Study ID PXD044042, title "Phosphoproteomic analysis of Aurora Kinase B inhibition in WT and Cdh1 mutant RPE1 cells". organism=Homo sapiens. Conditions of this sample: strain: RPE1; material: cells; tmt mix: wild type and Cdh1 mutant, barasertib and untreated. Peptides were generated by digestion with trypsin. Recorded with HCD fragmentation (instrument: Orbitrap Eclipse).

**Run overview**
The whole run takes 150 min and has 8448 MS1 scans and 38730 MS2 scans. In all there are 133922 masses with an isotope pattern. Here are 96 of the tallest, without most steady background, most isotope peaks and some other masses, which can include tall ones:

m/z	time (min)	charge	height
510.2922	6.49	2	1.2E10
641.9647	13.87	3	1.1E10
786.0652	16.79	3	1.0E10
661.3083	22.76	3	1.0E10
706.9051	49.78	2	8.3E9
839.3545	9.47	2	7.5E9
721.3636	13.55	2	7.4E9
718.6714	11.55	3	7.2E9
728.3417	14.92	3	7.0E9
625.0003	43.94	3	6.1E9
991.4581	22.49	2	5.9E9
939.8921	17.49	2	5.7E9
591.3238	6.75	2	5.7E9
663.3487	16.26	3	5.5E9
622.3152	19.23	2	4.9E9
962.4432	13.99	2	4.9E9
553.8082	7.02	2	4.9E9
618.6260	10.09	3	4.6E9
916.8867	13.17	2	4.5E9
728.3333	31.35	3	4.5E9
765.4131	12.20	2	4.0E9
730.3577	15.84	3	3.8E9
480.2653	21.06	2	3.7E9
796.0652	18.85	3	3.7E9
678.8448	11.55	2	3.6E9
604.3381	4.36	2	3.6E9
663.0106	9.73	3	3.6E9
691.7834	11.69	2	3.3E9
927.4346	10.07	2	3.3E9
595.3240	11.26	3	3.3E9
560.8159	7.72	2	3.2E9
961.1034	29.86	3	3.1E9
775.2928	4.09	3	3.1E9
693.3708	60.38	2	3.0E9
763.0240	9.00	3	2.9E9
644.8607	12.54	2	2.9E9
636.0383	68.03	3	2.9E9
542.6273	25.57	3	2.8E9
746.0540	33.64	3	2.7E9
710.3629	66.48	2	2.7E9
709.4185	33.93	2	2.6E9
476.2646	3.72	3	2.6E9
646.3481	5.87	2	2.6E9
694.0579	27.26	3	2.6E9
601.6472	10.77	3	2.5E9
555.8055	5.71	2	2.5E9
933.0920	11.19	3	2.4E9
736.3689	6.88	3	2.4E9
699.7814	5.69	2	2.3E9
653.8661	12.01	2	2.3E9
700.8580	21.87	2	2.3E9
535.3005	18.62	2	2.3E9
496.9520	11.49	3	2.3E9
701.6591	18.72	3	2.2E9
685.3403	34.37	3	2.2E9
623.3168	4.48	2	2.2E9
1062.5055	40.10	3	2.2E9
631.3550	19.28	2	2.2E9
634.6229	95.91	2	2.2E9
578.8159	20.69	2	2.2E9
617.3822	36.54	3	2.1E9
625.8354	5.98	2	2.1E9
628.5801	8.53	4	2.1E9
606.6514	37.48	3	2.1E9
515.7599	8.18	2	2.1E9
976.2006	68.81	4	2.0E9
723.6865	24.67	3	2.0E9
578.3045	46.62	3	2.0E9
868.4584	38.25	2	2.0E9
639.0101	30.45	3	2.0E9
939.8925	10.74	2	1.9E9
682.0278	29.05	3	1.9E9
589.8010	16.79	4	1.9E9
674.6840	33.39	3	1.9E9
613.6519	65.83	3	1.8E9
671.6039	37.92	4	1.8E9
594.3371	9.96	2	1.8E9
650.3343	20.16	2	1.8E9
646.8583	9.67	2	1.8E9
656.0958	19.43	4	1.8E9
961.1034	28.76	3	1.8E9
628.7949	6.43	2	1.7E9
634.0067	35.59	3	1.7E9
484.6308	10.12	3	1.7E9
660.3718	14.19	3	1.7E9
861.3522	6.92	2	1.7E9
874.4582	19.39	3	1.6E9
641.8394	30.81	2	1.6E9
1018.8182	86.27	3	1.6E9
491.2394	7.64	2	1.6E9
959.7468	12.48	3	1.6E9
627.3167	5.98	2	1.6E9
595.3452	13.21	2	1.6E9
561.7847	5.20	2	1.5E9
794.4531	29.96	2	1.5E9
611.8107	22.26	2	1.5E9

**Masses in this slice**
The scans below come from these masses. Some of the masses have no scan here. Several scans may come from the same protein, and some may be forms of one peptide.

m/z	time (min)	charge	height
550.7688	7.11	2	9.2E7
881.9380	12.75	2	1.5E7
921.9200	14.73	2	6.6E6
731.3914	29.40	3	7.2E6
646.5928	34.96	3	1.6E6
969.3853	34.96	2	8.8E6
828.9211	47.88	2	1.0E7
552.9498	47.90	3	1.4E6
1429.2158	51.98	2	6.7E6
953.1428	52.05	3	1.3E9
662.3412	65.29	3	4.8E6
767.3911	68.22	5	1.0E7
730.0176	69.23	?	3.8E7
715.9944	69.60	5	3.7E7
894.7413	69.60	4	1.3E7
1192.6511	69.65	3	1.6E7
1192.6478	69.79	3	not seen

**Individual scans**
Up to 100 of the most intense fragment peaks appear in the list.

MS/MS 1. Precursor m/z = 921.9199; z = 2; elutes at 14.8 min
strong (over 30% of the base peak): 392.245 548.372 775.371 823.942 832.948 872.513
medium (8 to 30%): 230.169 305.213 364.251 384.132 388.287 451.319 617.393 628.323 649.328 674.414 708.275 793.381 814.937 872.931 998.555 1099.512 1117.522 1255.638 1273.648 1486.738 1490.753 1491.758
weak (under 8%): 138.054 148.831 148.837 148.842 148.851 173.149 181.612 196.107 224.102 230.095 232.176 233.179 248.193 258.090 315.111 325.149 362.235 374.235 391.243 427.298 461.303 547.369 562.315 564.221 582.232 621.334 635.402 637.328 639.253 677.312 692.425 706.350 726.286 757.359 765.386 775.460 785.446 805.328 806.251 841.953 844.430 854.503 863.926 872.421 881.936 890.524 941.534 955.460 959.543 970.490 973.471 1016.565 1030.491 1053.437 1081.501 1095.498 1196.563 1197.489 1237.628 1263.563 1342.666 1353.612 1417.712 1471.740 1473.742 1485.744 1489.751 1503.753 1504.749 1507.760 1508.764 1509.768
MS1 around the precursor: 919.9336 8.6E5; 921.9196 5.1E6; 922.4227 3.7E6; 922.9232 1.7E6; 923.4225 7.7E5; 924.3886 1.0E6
Match: (+304.21)-SPC(+57.02)GS(+79.97)PTGS(+79.97)PK(+304.21) 0.95
Protein: E3 ubiquitin-protein ligase CBL-B (CBLB, Q13191)
Fragment matches: y1 = 451.319 | y2 = 548.372 | y6 = 970.490 | b1 = 392.245 | b3 = 649.328 | b4 = 706.350 | y3-98 = 617.393 | y4-98 = 674.414 | y5-98 = 775.460 | y6-98 = 872.513 | y10-98 = 1353.612 | y10-98^2 = 677.312 | b5-98 = 775.371 | b6-98 = 872.421 | b7-98 = 973.471 | b7-18 = 1053.437 | b8-98 = 1030.491 | b9-98 = 1197.489 | a1 = 364.251 | a2 = 461.303 | a3 = 621.334 | parent-98^2 = 872.931 | PC(+57.02)-28 internal = 230.095 | PC(+57.02) internal = 258.090 | PC(+57.02)G internal = 315.111 | tag ion = 305.213

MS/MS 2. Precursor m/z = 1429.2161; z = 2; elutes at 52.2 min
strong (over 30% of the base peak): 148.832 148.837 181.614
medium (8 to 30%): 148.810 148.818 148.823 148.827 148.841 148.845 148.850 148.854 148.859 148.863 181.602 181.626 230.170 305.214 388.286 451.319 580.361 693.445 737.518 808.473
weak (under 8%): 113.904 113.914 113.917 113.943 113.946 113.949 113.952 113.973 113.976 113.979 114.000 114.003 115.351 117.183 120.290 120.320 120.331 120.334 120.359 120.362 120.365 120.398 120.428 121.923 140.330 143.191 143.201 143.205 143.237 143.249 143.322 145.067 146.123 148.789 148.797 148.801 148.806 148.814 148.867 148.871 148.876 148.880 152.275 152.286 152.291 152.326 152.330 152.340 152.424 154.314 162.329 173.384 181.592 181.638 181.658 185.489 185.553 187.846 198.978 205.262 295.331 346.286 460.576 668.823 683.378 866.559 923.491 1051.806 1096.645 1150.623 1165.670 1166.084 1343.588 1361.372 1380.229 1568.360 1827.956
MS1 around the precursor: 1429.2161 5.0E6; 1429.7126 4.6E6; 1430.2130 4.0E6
Match: (+304.21)-K(+304.21)ETES(+79.97)EAEDNLDDLEK(+304.21) 0.85
Protein: Serine/arginine repetitive matrix protein 1 (SRRM1, Q8IYB3)
Fragment matches: y1 = 451.319 | y2 = 580.361 | y3 = 693.445 | y4 = 808.473 | y5 = 923.491 | y7 = 1150.623 | b1 = 737.518 | b2 = 866.559 | b4 = 1096.645 | b5-98 = 1165.670 | parent-98^2 = 1380.229 | tag ion = 305.214

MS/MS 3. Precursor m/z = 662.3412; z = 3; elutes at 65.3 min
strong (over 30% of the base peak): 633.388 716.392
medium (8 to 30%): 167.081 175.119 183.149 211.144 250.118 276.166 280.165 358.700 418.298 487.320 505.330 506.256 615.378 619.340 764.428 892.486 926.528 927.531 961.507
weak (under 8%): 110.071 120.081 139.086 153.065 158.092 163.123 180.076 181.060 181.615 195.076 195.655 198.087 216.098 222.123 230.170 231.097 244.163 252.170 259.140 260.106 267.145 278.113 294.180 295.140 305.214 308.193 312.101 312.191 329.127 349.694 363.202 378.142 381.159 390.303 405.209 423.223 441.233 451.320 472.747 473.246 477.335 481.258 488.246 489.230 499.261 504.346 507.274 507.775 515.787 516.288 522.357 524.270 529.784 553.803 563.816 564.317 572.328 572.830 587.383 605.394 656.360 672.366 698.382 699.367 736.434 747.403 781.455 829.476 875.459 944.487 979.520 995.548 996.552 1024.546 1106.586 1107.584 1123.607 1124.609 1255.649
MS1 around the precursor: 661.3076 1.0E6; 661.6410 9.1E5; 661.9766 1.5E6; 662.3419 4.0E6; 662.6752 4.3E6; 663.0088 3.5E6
Match: (+304.21)-LSQMQS(+79.97)PIPLTETR 0.99
Protein: Cytoplasmic tRNA 2-thiolation protein 2 (CTU2, Q2VPK5)
Fragment matches: y1 = 175.119 | y2 = 276.166 | y3 = 405.209 | y4 = 506.256 | y5 = 619.340 | y6 = 716.392 | y6^2 = 358.700 | y7 = 829.476 | y8 = 926.528 | b1 = 418.298 | b2 = 505.330 | b3 = 633.388 | b4 = 764.428 | b5 = 892.486 | y1-17 = 158.092 | y2-17 = 259.140 | y4-18 = 488.246 | y4-17 = 489.230 | y6-18 = 698.382 | y6-17 = 699.367 | y6-18^2 = 349.694 | y9-98 = 995.548 | y10-98 = 1123.607 | b2-18 = 487.320 | b3-18 = 615.378 | b4-17 = 747.403 | b5-17 = 875.459 | b6-98 = 961.507 | a1 = 390.303 | a2 = 477.335 | a3 = 605.394 | a4 = 736.434 | PI-28 internal = 183.149 | SQ-18 internal = 198.087 | PI internal = 211.144 | SQ internal = 216.098 | TE internal = 231.097 | QM internal = 260.106 | PLT-18 internal = 294.180 | PLT internal = 312.191 | S(+79.97)PI internal = 378.142 | PLTE internal = 441.233 | tag ion = 305.214 | y9-98 iso1 = 996.552

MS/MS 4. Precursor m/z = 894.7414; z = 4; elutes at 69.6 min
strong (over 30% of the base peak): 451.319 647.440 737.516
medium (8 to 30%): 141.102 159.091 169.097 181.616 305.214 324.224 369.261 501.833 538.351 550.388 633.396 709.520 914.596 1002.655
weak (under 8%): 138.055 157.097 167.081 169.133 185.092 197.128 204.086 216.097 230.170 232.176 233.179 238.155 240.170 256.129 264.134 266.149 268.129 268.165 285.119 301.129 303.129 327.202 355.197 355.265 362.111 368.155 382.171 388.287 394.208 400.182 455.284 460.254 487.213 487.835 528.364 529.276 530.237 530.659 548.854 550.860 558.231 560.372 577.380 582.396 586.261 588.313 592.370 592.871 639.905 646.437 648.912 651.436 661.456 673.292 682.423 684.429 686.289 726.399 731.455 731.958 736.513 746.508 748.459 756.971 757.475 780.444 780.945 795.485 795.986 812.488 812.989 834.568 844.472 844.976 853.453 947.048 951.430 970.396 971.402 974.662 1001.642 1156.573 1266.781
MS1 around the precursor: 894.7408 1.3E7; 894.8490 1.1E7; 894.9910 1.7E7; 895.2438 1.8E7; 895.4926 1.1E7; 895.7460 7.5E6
Match: (+304.21)-K(+304.21)PPAPPS(+79.97)PVQSQSPSTNWSPAVPVK(+304.21) 0.99
Protein: Serine/arginine repetitive matrix protein 1 (SRRM1, Q8IYB3)
Fragment matches: y1 = 451.319 | y2 = 550.388 | y3 = 647.440 | y3^2 = 324.224 | y4 = 746.508 | y6 = 914.596 | b1 = 737.516 | b1^2 = 369.261 | b2 = 834.568 | b4 = 1002.655 | b4^2 = 501.833 | b9^2 = 780.444 | b10^2 = 844.472 | b7-98^2 = 633.396 | b9-98^2 = 731.455 | b10-98^2 = 795.485 | a1 = 709.520 | a4 = 974.662 | PA-28 internal = 141.102 | SP-28 internal = 157.097 | SP-18 internal = 167.081 | PA internal = 169.097 | PV-28 internal = 169.133 | SP internal = 185.092 | PV internal = 197.128 | QS internal = 216.097 | SPA internal = 256.129 | PPA internal = 266.149 | PAV internal = 268.165 | SQS-18 internal = 285.119 | NW internal = 301.129 | SQS internal = 303.129 | SPAV internal = 355.197 | PPS(+79.97) internal = 362.111 | SQSP internal = 400.182 | PPAPP internal = 460.254 | PPS(+79.97)PV internal = 558.231 | PSTNW internal = 586.261 | PSTNWS internal = 673.292 | PPS(+79.97)PVQ internal = 686.289 | immonium W = 159.091 | tag ion = 305.214 | b9-98^2 iso1 = 731.958 | b10-98^2 iso1 = 795.986 | b10^2 iso1 = 844.976

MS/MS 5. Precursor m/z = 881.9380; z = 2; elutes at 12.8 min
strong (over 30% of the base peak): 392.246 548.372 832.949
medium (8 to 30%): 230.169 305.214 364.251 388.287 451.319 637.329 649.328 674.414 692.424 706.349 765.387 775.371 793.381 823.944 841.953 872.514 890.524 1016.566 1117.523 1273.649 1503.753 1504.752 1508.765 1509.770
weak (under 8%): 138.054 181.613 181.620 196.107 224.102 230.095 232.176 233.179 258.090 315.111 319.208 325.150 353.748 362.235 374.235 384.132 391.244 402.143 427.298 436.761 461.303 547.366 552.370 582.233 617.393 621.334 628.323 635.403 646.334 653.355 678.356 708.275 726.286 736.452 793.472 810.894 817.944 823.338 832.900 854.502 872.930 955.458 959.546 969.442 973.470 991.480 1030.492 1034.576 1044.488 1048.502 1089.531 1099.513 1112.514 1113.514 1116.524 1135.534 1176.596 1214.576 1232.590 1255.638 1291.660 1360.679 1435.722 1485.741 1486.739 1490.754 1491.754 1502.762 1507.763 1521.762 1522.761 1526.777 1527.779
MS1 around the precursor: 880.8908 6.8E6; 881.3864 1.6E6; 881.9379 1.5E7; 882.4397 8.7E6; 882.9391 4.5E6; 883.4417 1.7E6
Against scan 1, the neutral mass is about 79.96 Da lighter. The peaks in common include scan 1's b1, b3, b4, y1 and y2.
Match: (+304.21)-SPC(+57.02)GSPTGS(+79.97)PK(+304.21) 0.60; else (+304.21)-SPC(+57.02)GS(+79.97)PTGSPK(+304.21) 0.35
The peaks do not settle the modification site.
Protein: E3 ubiquitin-protein ligase CBL-B (CBLB, Q13191)
Fragment matches, assuming the first: y1 = 451.319 | y2 = 548.372 | b1 = 392.246 | b3 = 649.328 | b4 = 706.349 | b5 = 793.381 | b7 = 991.480 | b8 = 1048.502 | y3-98 = 617.393 | y4-98 = 674.414 | y6-98 = 872.514 | y6-98^2 = 436.761 | y7-98 = 959.546 | y8-98 = 1016.566 | y9-98 = 1176.596 | y10-98 = 1273.649 | y10-98^2 = 637.329 | b5-18 = 775.371 | b7-18 = 973.470 | b8-18 = 1030.492 | b9-98 = 1117.523 | b10-98 = 1214.576 | a1 = 364.251 | a2 = 461.303 | a3 = 621.334 | a4 = 678.356 | a5 = 765.387 | parent-98^2 = 832.949 | parent-18^2 = 872.930 | PC(+57.02)-28 internal = 230.095 | PC(+57.02) internal = 258.090 | PC(+57.02)G internal = 315.111 | PC(+57.02)GS internal = 402.143 | tag ion = 305.214

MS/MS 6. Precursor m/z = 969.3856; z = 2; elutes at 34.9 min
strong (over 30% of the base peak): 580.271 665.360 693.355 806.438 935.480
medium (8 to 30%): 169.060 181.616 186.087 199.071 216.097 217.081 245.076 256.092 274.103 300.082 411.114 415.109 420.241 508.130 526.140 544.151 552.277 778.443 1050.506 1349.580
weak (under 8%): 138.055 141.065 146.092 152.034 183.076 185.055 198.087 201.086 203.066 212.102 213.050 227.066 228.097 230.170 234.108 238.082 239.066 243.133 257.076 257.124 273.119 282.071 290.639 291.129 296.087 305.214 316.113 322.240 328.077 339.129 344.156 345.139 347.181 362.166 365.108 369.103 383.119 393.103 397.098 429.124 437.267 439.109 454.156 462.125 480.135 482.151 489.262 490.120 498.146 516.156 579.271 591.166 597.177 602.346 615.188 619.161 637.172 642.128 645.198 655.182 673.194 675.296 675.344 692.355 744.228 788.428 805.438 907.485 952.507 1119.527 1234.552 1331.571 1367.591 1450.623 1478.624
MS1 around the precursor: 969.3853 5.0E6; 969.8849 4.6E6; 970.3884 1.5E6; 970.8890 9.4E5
Match: (+304.21)-DC(+57.02)LIEDS(+79.97)DDEAGQS 0.99
Protein: Cytoplasmic tRNA 2-thiolation protein 2 (CTU2, Q2VPK5)
Fragment matches: y2 = 234.108 | y3 = 291.129 | y4 = 362.166 | b1 = 420.241 | b2 = 580.271 | b3 = 693.355 | b4 = 806.438 | b5 = 935.480 | b6 = 1050.506 | y2-18 = 216.097 | y2-17 = 217.081 | y3-18 = 273.119 | y3-17 = 274.103 | y4-18 = 344.156 | y4-17 = 345.139 | b3-18 = 675.344 | b4-18 = 788.428 | b7-98 = 1119.527 | b8-98 = 1234.552 | b9-98 = 1349.580 | b10-98 = 1478.624 | a2 = 552.277 | a3 = 665.360 | a4 = 778.443 | a5 = 907.485 | EA-18 internal = 183.076 | GQ internal = 186.087 | EA internal = 201.086 | ED-18 internal = 227.066 | IE internal = 243.133 | ED internal = 245.076 | AGQ internal = 257.124 | DEA internal = 316.113 | tag ion = 305.214

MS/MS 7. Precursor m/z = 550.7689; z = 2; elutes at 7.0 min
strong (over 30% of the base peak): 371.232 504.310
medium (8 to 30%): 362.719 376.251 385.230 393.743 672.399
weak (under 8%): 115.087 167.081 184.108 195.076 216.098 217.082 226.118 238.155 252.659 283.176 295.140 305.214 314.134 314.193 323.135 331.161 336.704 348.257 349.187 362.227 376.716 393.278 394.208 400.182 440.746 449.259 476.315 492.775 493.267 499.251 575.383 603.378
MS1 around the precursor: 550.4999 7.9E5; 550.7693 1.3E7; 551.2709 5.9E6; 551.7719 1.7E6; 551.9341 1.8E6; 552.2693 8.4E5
Match: (+304.21)-AQVS(+79.97)PQS 0.98
Protein: Serine/arginine repetitive matrix protein 1 (SRRM1, Q8IYB3)
Fragment matches: y3 = 331.161 | b1 = 376.251 | b2 = 504.310 | b3 = 603.378 | y2-18 = 216.098 | y2-17 = 217.082 | y3-17 = 314.134 | y4-98 = 400.182 | y5-98 = 499.251 | b4-98 = 672.399 | a1 = 348.257 | a2 = 476.315 | a3 = 575.383 | tag ion = 305.214

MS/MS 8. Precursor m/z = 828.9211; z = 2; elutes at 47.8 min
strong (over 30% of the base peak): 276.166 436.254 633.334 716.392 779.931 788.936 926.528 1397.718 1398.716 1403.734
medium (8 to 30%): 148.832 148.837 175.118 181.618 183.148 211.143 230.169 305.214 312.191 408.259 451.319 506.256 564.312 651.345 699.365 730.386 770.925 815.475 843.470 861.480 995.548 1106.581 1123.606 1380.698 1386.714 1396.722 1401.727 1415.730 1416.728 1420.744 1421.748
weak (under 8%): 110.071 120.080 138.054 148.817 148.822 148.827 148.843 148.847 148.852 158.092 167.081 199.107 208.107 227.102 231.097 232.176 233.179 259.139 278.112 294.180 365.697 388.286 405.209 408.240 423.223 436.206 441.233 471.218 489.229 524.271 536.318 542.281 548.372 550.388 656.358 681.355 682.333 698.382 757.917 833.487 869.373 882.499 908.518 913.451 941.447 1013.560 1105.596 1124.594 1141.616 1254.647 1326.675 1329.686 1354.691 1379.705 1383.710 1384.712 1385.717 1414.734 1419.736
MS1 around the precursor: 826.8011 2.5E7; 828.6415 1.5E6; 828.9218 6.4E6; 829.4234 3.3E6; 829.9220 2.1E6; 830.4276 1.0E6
Relative to scan 3, this peptide measures about 328.17 Da lighter. The peaks in common include scan 3's y1, y2, y3, y4, y6 and y8. Moved by the same mass: that scan's b4 to 436.254 (b1 here), b5 to 564.312 (b2 here).
Match: (+304.21)-MQS(+79.97)PIPLTETR 0.99
Protein: Cytoplasmic tRNA 2-thiolation protein 2 (CTU2, Q2VPK5)
Fragment matches: y1 = 175.118 | y2 = 276.166 | y3 = 405.209 | y4 = 506.256 | y6 = 716.392 | y8 = 926.528 | b1 = 436.254 | b2 = 564.312 | b5 = 941.447 | y1-17 = 158.092 | y2-17 = 259.139 | y4-17 = 489.229 | y6-18 = 698.382 | y6-17 = 699.365 | y8-18 = 908.518 | y9-98 = 995.548 | y10-98 = 1123.606 | b3-98 = 633.334 | b4-98 = 730.386 | b5-98 = 843.470 | a1 = 408.259 | a2 = 536.318 | a5 = 913.451 | parent-98^2 = 779.931 | PI-28 internal = 183.148 | PI internal = 211.143 | TE internal = 231.097 | PLT-18 internal = 294.180 | PLT internal = 312.191 | PLTE internal = 441.233 | PLTET internal = 542.281 | tag ion = 305.214

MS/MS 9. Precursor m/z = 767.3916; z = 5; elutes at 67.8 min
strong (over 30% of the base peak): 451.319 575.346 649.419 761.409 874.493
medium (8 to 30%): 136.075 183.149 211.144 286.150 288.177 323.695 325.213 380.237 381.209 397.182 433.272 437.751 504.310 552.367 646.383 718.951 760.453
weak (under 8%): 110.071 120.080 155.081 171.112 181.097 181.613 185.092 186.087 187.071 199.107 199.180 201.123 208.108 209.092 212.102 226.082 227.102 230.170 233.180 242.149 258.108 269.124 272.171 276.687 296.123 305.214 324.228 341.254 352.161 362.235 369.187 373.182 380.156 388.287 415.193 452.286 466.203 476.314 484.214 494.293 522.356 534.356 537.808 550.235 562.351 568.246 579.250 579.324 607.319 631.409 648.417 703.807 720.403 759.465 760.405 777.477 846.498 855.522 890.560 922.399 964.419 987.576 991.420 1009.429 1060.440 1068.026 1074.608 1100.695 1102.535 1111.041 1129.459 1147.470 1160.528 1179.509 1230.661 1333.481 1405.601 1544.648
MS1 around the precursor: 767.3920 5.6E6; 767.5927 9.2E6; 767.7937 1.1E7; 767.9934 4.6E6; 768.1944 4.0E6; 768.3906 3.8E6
Match: (+304.21)-GAAAADLLSSSPESQHGGTQS(+79.97)PGGGQPLLQPTK(+304.21) 0.35; else (+304.21)-GAAAADLLSSS(+79.97)PESQHGGTQSPGGGQPLLQPTK(+304.21) 0.35; else (+304.21)-GAAAADLLSS(+79.97)SPESQHGGTQSPGGGQPLLQPTK(+304.21) 0.10; else (+304.21)-GAAAADLLSSSPES(+79.97)QHGGTQSPGGGQPLLQPTK(+304.21) 0.05
The peaks do not settle the modification site.
Protein: Tyrosine-protein phosphatase non-receptor type 23 (PTPN23, Q9H3S7)
Fragment matches, assuming the first: y1 = 451.319 | y2 = 552.367 | y2^2 = 276.687 | y3 = 649.419 | y3^2 = 325.213 | y4 = 777.477 | y5 = 890.560 | y7 = 1100.695 | b1 = 362.235 | b2 = 433.272 | b3 = 504.310 | b4 = 575.346 | b5 = 646.383 | b6 = 761.409 | b7 = 874.493 | b8 = 987.576 | b9 = 1074.608 | y2-18 = 534.356 | y3-18 = 631.409 | y4-18 = 759.465 | y4-17 = 760.453 | y4-18^2 = 380.237 | b11-18 = 1230.661 | b21-17^2 = 1160.528 | a3 = 476.314 | a7 = 846.498 | PG internal = 155.081 | PT-28 internal = 171.112 | PT-18 internal = 181.097 | PL-28 internal = 183.149 | SP internal = 185.092 | GQ internal = 186.087 | AD internal = 187.071 | PT internal = 199.107 | LS internal = 201.123 | PE-18 internal = 209.092 | PL internal = 211.144 | PGG internal = 212.102 | PE internal = 227.102 | LQ internal = 242.149 | AAD internal = 258.108 | PGGG internal = 269.124 | PLL internal = 324.228 | PGGGQ internal = 397.182 | QPLL internal = 452.286 | PESQH internal = 579.250 | immonium H = 110.071 | tag ion = 305.214

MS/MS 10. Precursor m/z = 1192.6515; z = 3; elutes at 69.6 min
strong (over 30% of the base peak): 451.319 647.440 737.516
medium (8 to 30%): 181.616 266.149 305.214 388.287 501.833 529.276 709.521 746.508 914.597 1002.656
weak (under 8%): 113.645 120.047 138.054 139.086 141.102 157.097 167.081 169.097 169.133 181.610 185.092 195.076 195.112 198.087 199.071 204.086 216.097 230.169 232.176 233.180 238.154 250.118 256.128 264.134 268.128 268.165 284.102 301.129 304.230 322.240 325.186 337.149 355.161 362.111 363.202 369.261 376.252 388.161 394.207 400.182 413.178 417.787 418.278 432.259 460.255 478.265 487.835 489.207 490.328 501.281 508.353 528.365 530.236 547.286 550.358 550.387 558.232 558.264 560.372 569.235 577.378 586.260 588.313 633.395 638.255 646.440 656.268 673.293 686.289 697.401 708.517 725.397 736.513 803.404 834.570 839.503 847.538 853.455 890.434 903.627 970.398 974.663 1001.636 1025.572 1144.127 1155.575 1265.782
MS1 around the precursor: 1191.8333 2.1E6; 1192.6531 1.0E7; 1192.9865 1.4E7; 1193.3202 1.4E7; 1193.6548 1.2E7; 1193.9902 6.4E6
The same neutral mass as scan 4, at another charge and at about the same time. The peaks in common include scan 4's b2, b4, b4^2, y1, y2, y3, y4 and y6.
Match: (+304.21)-K(+304.21)PPAPPS(+79.97)PVQSQSPSTNWSPAVPVK(+304.21) 0.75; else (+304.21)-K(+304.21)PPAPPSPVQSQS(+79.97)PSTNWSPAVPVK(+304.21) 0.05
The peaks do not settle the modification site.
Protein: Serine/arginine repetitive matrix protein 1 (SRRM1, Q8IYB3)
Fragment matches, assuming the first: y1 = 451.319 | y2 = 550.387 | y3 = 647.440 | y4 = 746.508 | y6 = 914.597 | y7 = 1001.636 | b1 = 737.516 | b1^2 = 369.261 | b2 = 834.570 | b2^2 = 417.787 | b4 = 1002.656 | b4^2 = 501.833 | b5^2 = 550.358 | b7-98 = 1265.782 | b7-98^2 = 633.395 | a1 = 709.521 | a3 = 903.627 | a4 = 974.663 | PA-28 internal = 141.102 | SP-28 internal = 157.097 | SP-18 internal = 167.081 | PA internal = 169.097 | SP internal = 185.092 | PP internal = 195.112 | QS-18 internal = 198.087 | QS internal = 216.097 | SPA internal = 256.128 | PPA internal = 266.149 | PAV internal = 268.165 | NW internal = 301.129 | PVQ internal = 325.186 | PPS(+79.97) internal = 362.111 | PPAP internal = 363.202 | NWS internal = 388.161 | SQSP internal = 400.182 | PPAPP internal = 460.255 | STNW internal = 489.207 | PPS(+79.97)PV internal = 558.232 | PSTNW internal = 586.260 | PSTNWS internal = 673.293 | PPS(+79.97)PVQ internal = 686.289 | tag ion = 305.214

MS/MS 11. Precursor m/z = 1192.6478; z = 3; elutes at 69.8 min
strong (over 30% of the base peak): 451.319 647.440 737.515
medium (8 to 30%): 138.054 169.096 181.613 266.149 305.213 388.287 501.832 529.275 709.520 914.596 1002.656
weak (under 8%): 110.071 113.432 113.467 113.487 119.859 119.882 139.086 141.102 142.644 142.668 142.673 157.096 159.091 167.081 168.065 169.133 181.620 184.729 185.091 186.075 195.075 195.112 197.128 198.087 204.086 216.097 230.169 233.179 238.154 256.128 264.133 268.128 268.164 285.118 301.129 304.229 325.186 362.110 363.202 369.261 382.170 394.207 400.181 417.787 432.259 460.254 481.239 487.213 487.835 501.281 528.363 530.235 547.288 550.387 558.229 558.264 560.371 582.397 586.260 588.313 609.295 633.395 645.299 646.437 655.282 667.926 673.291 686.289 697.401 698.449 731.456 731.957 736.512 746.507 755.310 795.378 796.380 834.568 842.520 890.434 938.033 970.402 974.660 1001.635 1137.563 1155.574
The same neutral mass as scan 4, in a different charge state and at about the same time. Shared peaks include that scan's b2, b4, b4^2, y1, y2, y3, y4 and y6.
Match: (+304.21)-K(+304.21)PPAPPS(+79.97)PVQSQSPSTNWSPAVPVK(+304.21) 0.85
Protein: Serine/arginine repetitive matrix protein 1 (SRRM1, Q8IYB3)
Fragment matches: y1 = 451.319 | y2 = 550.387 | y3 = 647.440 | y4 = 746.507 | y6 = 914.596 | y7 = 1001.635 | b1 = 737.515 | b1^2 = 369.261 | b2 = 834.568 | b2^2 = 417.787 | b4 = 1002.656 | b4^2 = 501.832 | b7-98^2 = 633.395 | b9-98^2 = 731.456 | a1 = 709.520 | a4 = 974.660 | PA-28 internal = 141.102 | SP-28 internal = 157.096 | SP-18 internal = 167.081 | PA internal = 169.096 | PV-28 internal = 169.133 | SP internal = 185.091 | PP internal = 195.112 | PV internal = 197.128 | QS-18 internal = 198.087 | QS internal = 216.097 | SPA internal = 256.128 | PPA internal = 266.149 | PAV internal = 268.164 | NW internal = 301.129 | PVQ internal = 325.186 | PPS(+79.97) internal = 362.110 | PPAP internal = 363.202 | SQSP internal = 400.181 | PPAPP internal = 460.254 | PPS(+79.97)PV internal = 558.229 | PSTNW internal = 586.260 | PSTNWS internal = 673.291 | PPS(+79.97)PVQ internal = 686.289 | immonium W = 159.091 | tag ion = 305.213 | b9-98^2 iso1 = 731.957

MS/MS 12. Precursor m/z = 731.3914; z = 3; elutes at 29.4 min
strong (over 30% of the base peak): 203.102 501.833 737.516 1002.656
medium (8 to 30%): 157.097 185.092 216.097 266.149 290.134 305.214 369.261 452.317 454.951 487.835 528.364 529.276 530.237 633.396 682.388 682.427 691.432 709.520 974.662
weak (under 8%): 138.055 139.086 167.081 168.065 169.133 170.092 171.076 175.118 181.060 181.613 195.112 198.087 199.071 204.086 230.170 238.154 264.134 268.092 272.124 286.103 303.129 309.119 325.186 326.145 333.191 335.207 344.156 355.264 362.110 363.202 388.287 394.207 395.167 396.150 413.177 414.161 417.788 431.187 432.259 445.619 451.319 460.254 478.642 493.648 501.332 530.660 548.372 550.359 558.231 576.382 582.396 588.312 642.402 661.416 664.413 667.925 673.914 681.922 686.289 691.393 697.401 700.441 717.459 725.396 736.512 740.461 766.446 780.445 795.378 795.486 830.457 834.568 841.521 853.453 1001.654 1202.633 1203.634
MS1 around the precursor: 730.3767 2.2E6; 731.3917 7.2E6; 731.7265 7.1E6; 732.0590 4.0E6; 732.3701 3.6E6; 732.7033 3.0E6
Relative to scan 11, this peptide measures about 1383.77 Da lighter. The peaks in common include that scan's b1, b1^2, b2, b2^2, b4 and b4^2.
Match: (+304.21)-K(+304.21)PPAPPS(+79.97)PVQSQSPS 0.99
Protein: Serine/arginine repetitive matrix protein 1 (SRRM1, Q8IYB3)
Fragment matches: y2 = 203.102 | y3 = 290.134 | b1 = 737.516 | b1^2 = 369.261 | b2 = 834.568 | b2^2 = 417.788 | b4 = 1002.656 | b4^2 = 501.833 | b5^2 = 550.359 | b7^2 = 682.388 | b9^2 = 780.445 | y2-18 = 185.092 | y3-18 = 272.124 | b7-98^2 = 633.396 | b8-98^2 = 681.922 | b10-98^2 = 795.486 | a1 = 709.520 | a4 = 974.662 | PP internal = 195.112 | QS-18 internal = 198.087 | QS internal = 216.097 | PPA internal = 266.149 | SQS internal = 303.129 | PVQ internal = 325.186 | QSQ-18 internal = 326.145 | QSQ internal = 344.156 | PPS(+79.97) internal = 362.110 | PPAP internal = 363.202 | QSQS internal = 431.187 | PPAPP internal = 460.254 | PPS(+79.97)PV internal = 558.231 | PPS(+79.97)PVQ internal = 686.289 | tag ion = 305.214

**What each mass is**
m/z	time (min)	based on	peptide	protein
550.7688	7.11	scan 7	(+304.21)-AQVS(+79.97)PQS	SRRM1
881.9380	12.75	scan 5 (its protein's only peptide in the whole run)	(+304.21)-SPC(+57.02)GSPTGS(+79.97)PK(+304.21) (site uncertain)	CBLB (rests on one peptide)
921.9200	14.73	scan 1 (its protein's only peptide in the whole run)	(+304.21)-SPC(+57.02)GS(+79.97)PTGS(+79.97)PK(+304.21)	CBLB (rests on one peptide)
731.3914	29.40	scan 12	(+304.21)-K(+304.21)PPAPPS(+79.97)PVQSQSPS	SRRM1
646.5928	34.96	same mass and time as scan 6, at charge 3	(+304.21)-DC(+57.02)LIEDS(+79.97)DDEAGQS	CTU2
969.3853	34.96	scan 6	(+304.21)-DC(+57.02)LIEDS(+79.97)DDEAGQS	CTU2
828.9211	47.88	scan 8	(+304.21)-MQS(+79.97)PIPLTETR	CTU2
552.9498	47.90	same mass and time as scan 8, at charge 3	(+304.21)-MQS(+79.97)PIPLTETR	CTU2
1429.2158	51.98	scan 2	(+304.21)-K(+304.21)ETES(+79.97)EAEDNLDDLEK(+304.21)	SRRM1
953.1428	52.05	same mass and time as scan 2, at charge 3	(+304.21)-K(+304.21)ETES(+79.97)EAEDNLDDLEK(+304.21)	SRRM1
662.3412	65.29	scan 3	(+304.21)-LSQMQS(+79.97)PIPLTETR	CTU2
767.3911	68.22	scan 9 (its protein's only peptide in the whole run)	(+304.21)-GAAAADLLSSSPESQHGGTQS(+79.97)PGGGQPLLQPTK(+304.21) (site uncertain)	PTPN23 (rests on one peptide)
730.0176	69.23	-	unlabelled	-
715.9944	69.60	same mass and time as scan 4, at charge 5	(+304.21)-K(+304.21)PPAPPS(+79.97)PVQSQSPSTNWSPAVPVK(+304.21)	SRRM1
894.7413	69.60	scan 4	(+304.21)-K(+304.21)PPAPPS(+79.97)PVQSQSPSTNWSPAVPVK(+304.21)	SRRM1
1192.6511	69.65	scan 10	(+304.21)-K(+304.21)PPAPPS(+79.97)PVQSQSPSTNWSPAVPVK(+304.21) (site uncertain)	SRRM1
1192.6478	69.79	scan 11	(+304.21)-K(+304.21)PPAPPS(+79.97)PVQSQSPSTNWSPAVPVK(+304.21)	SRRM1

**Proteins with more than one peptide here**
- Scans 2, 4, 7, 10, 11 and 12: 4 peptides of Serine/arginine repetitive matrix protein 1 (SRRM1, Q8IYB3). These scans cover residues 763-787, 870-885 and 898-904 of its 904 residues.
- Scans 3, 6 and 8: 3 peptides of Cytoplasmic tRNA 2-thiolation protein 2 (CTU2, Q2VPK5). These scans cover residues 414-427 and 502-515 of its 515 residues.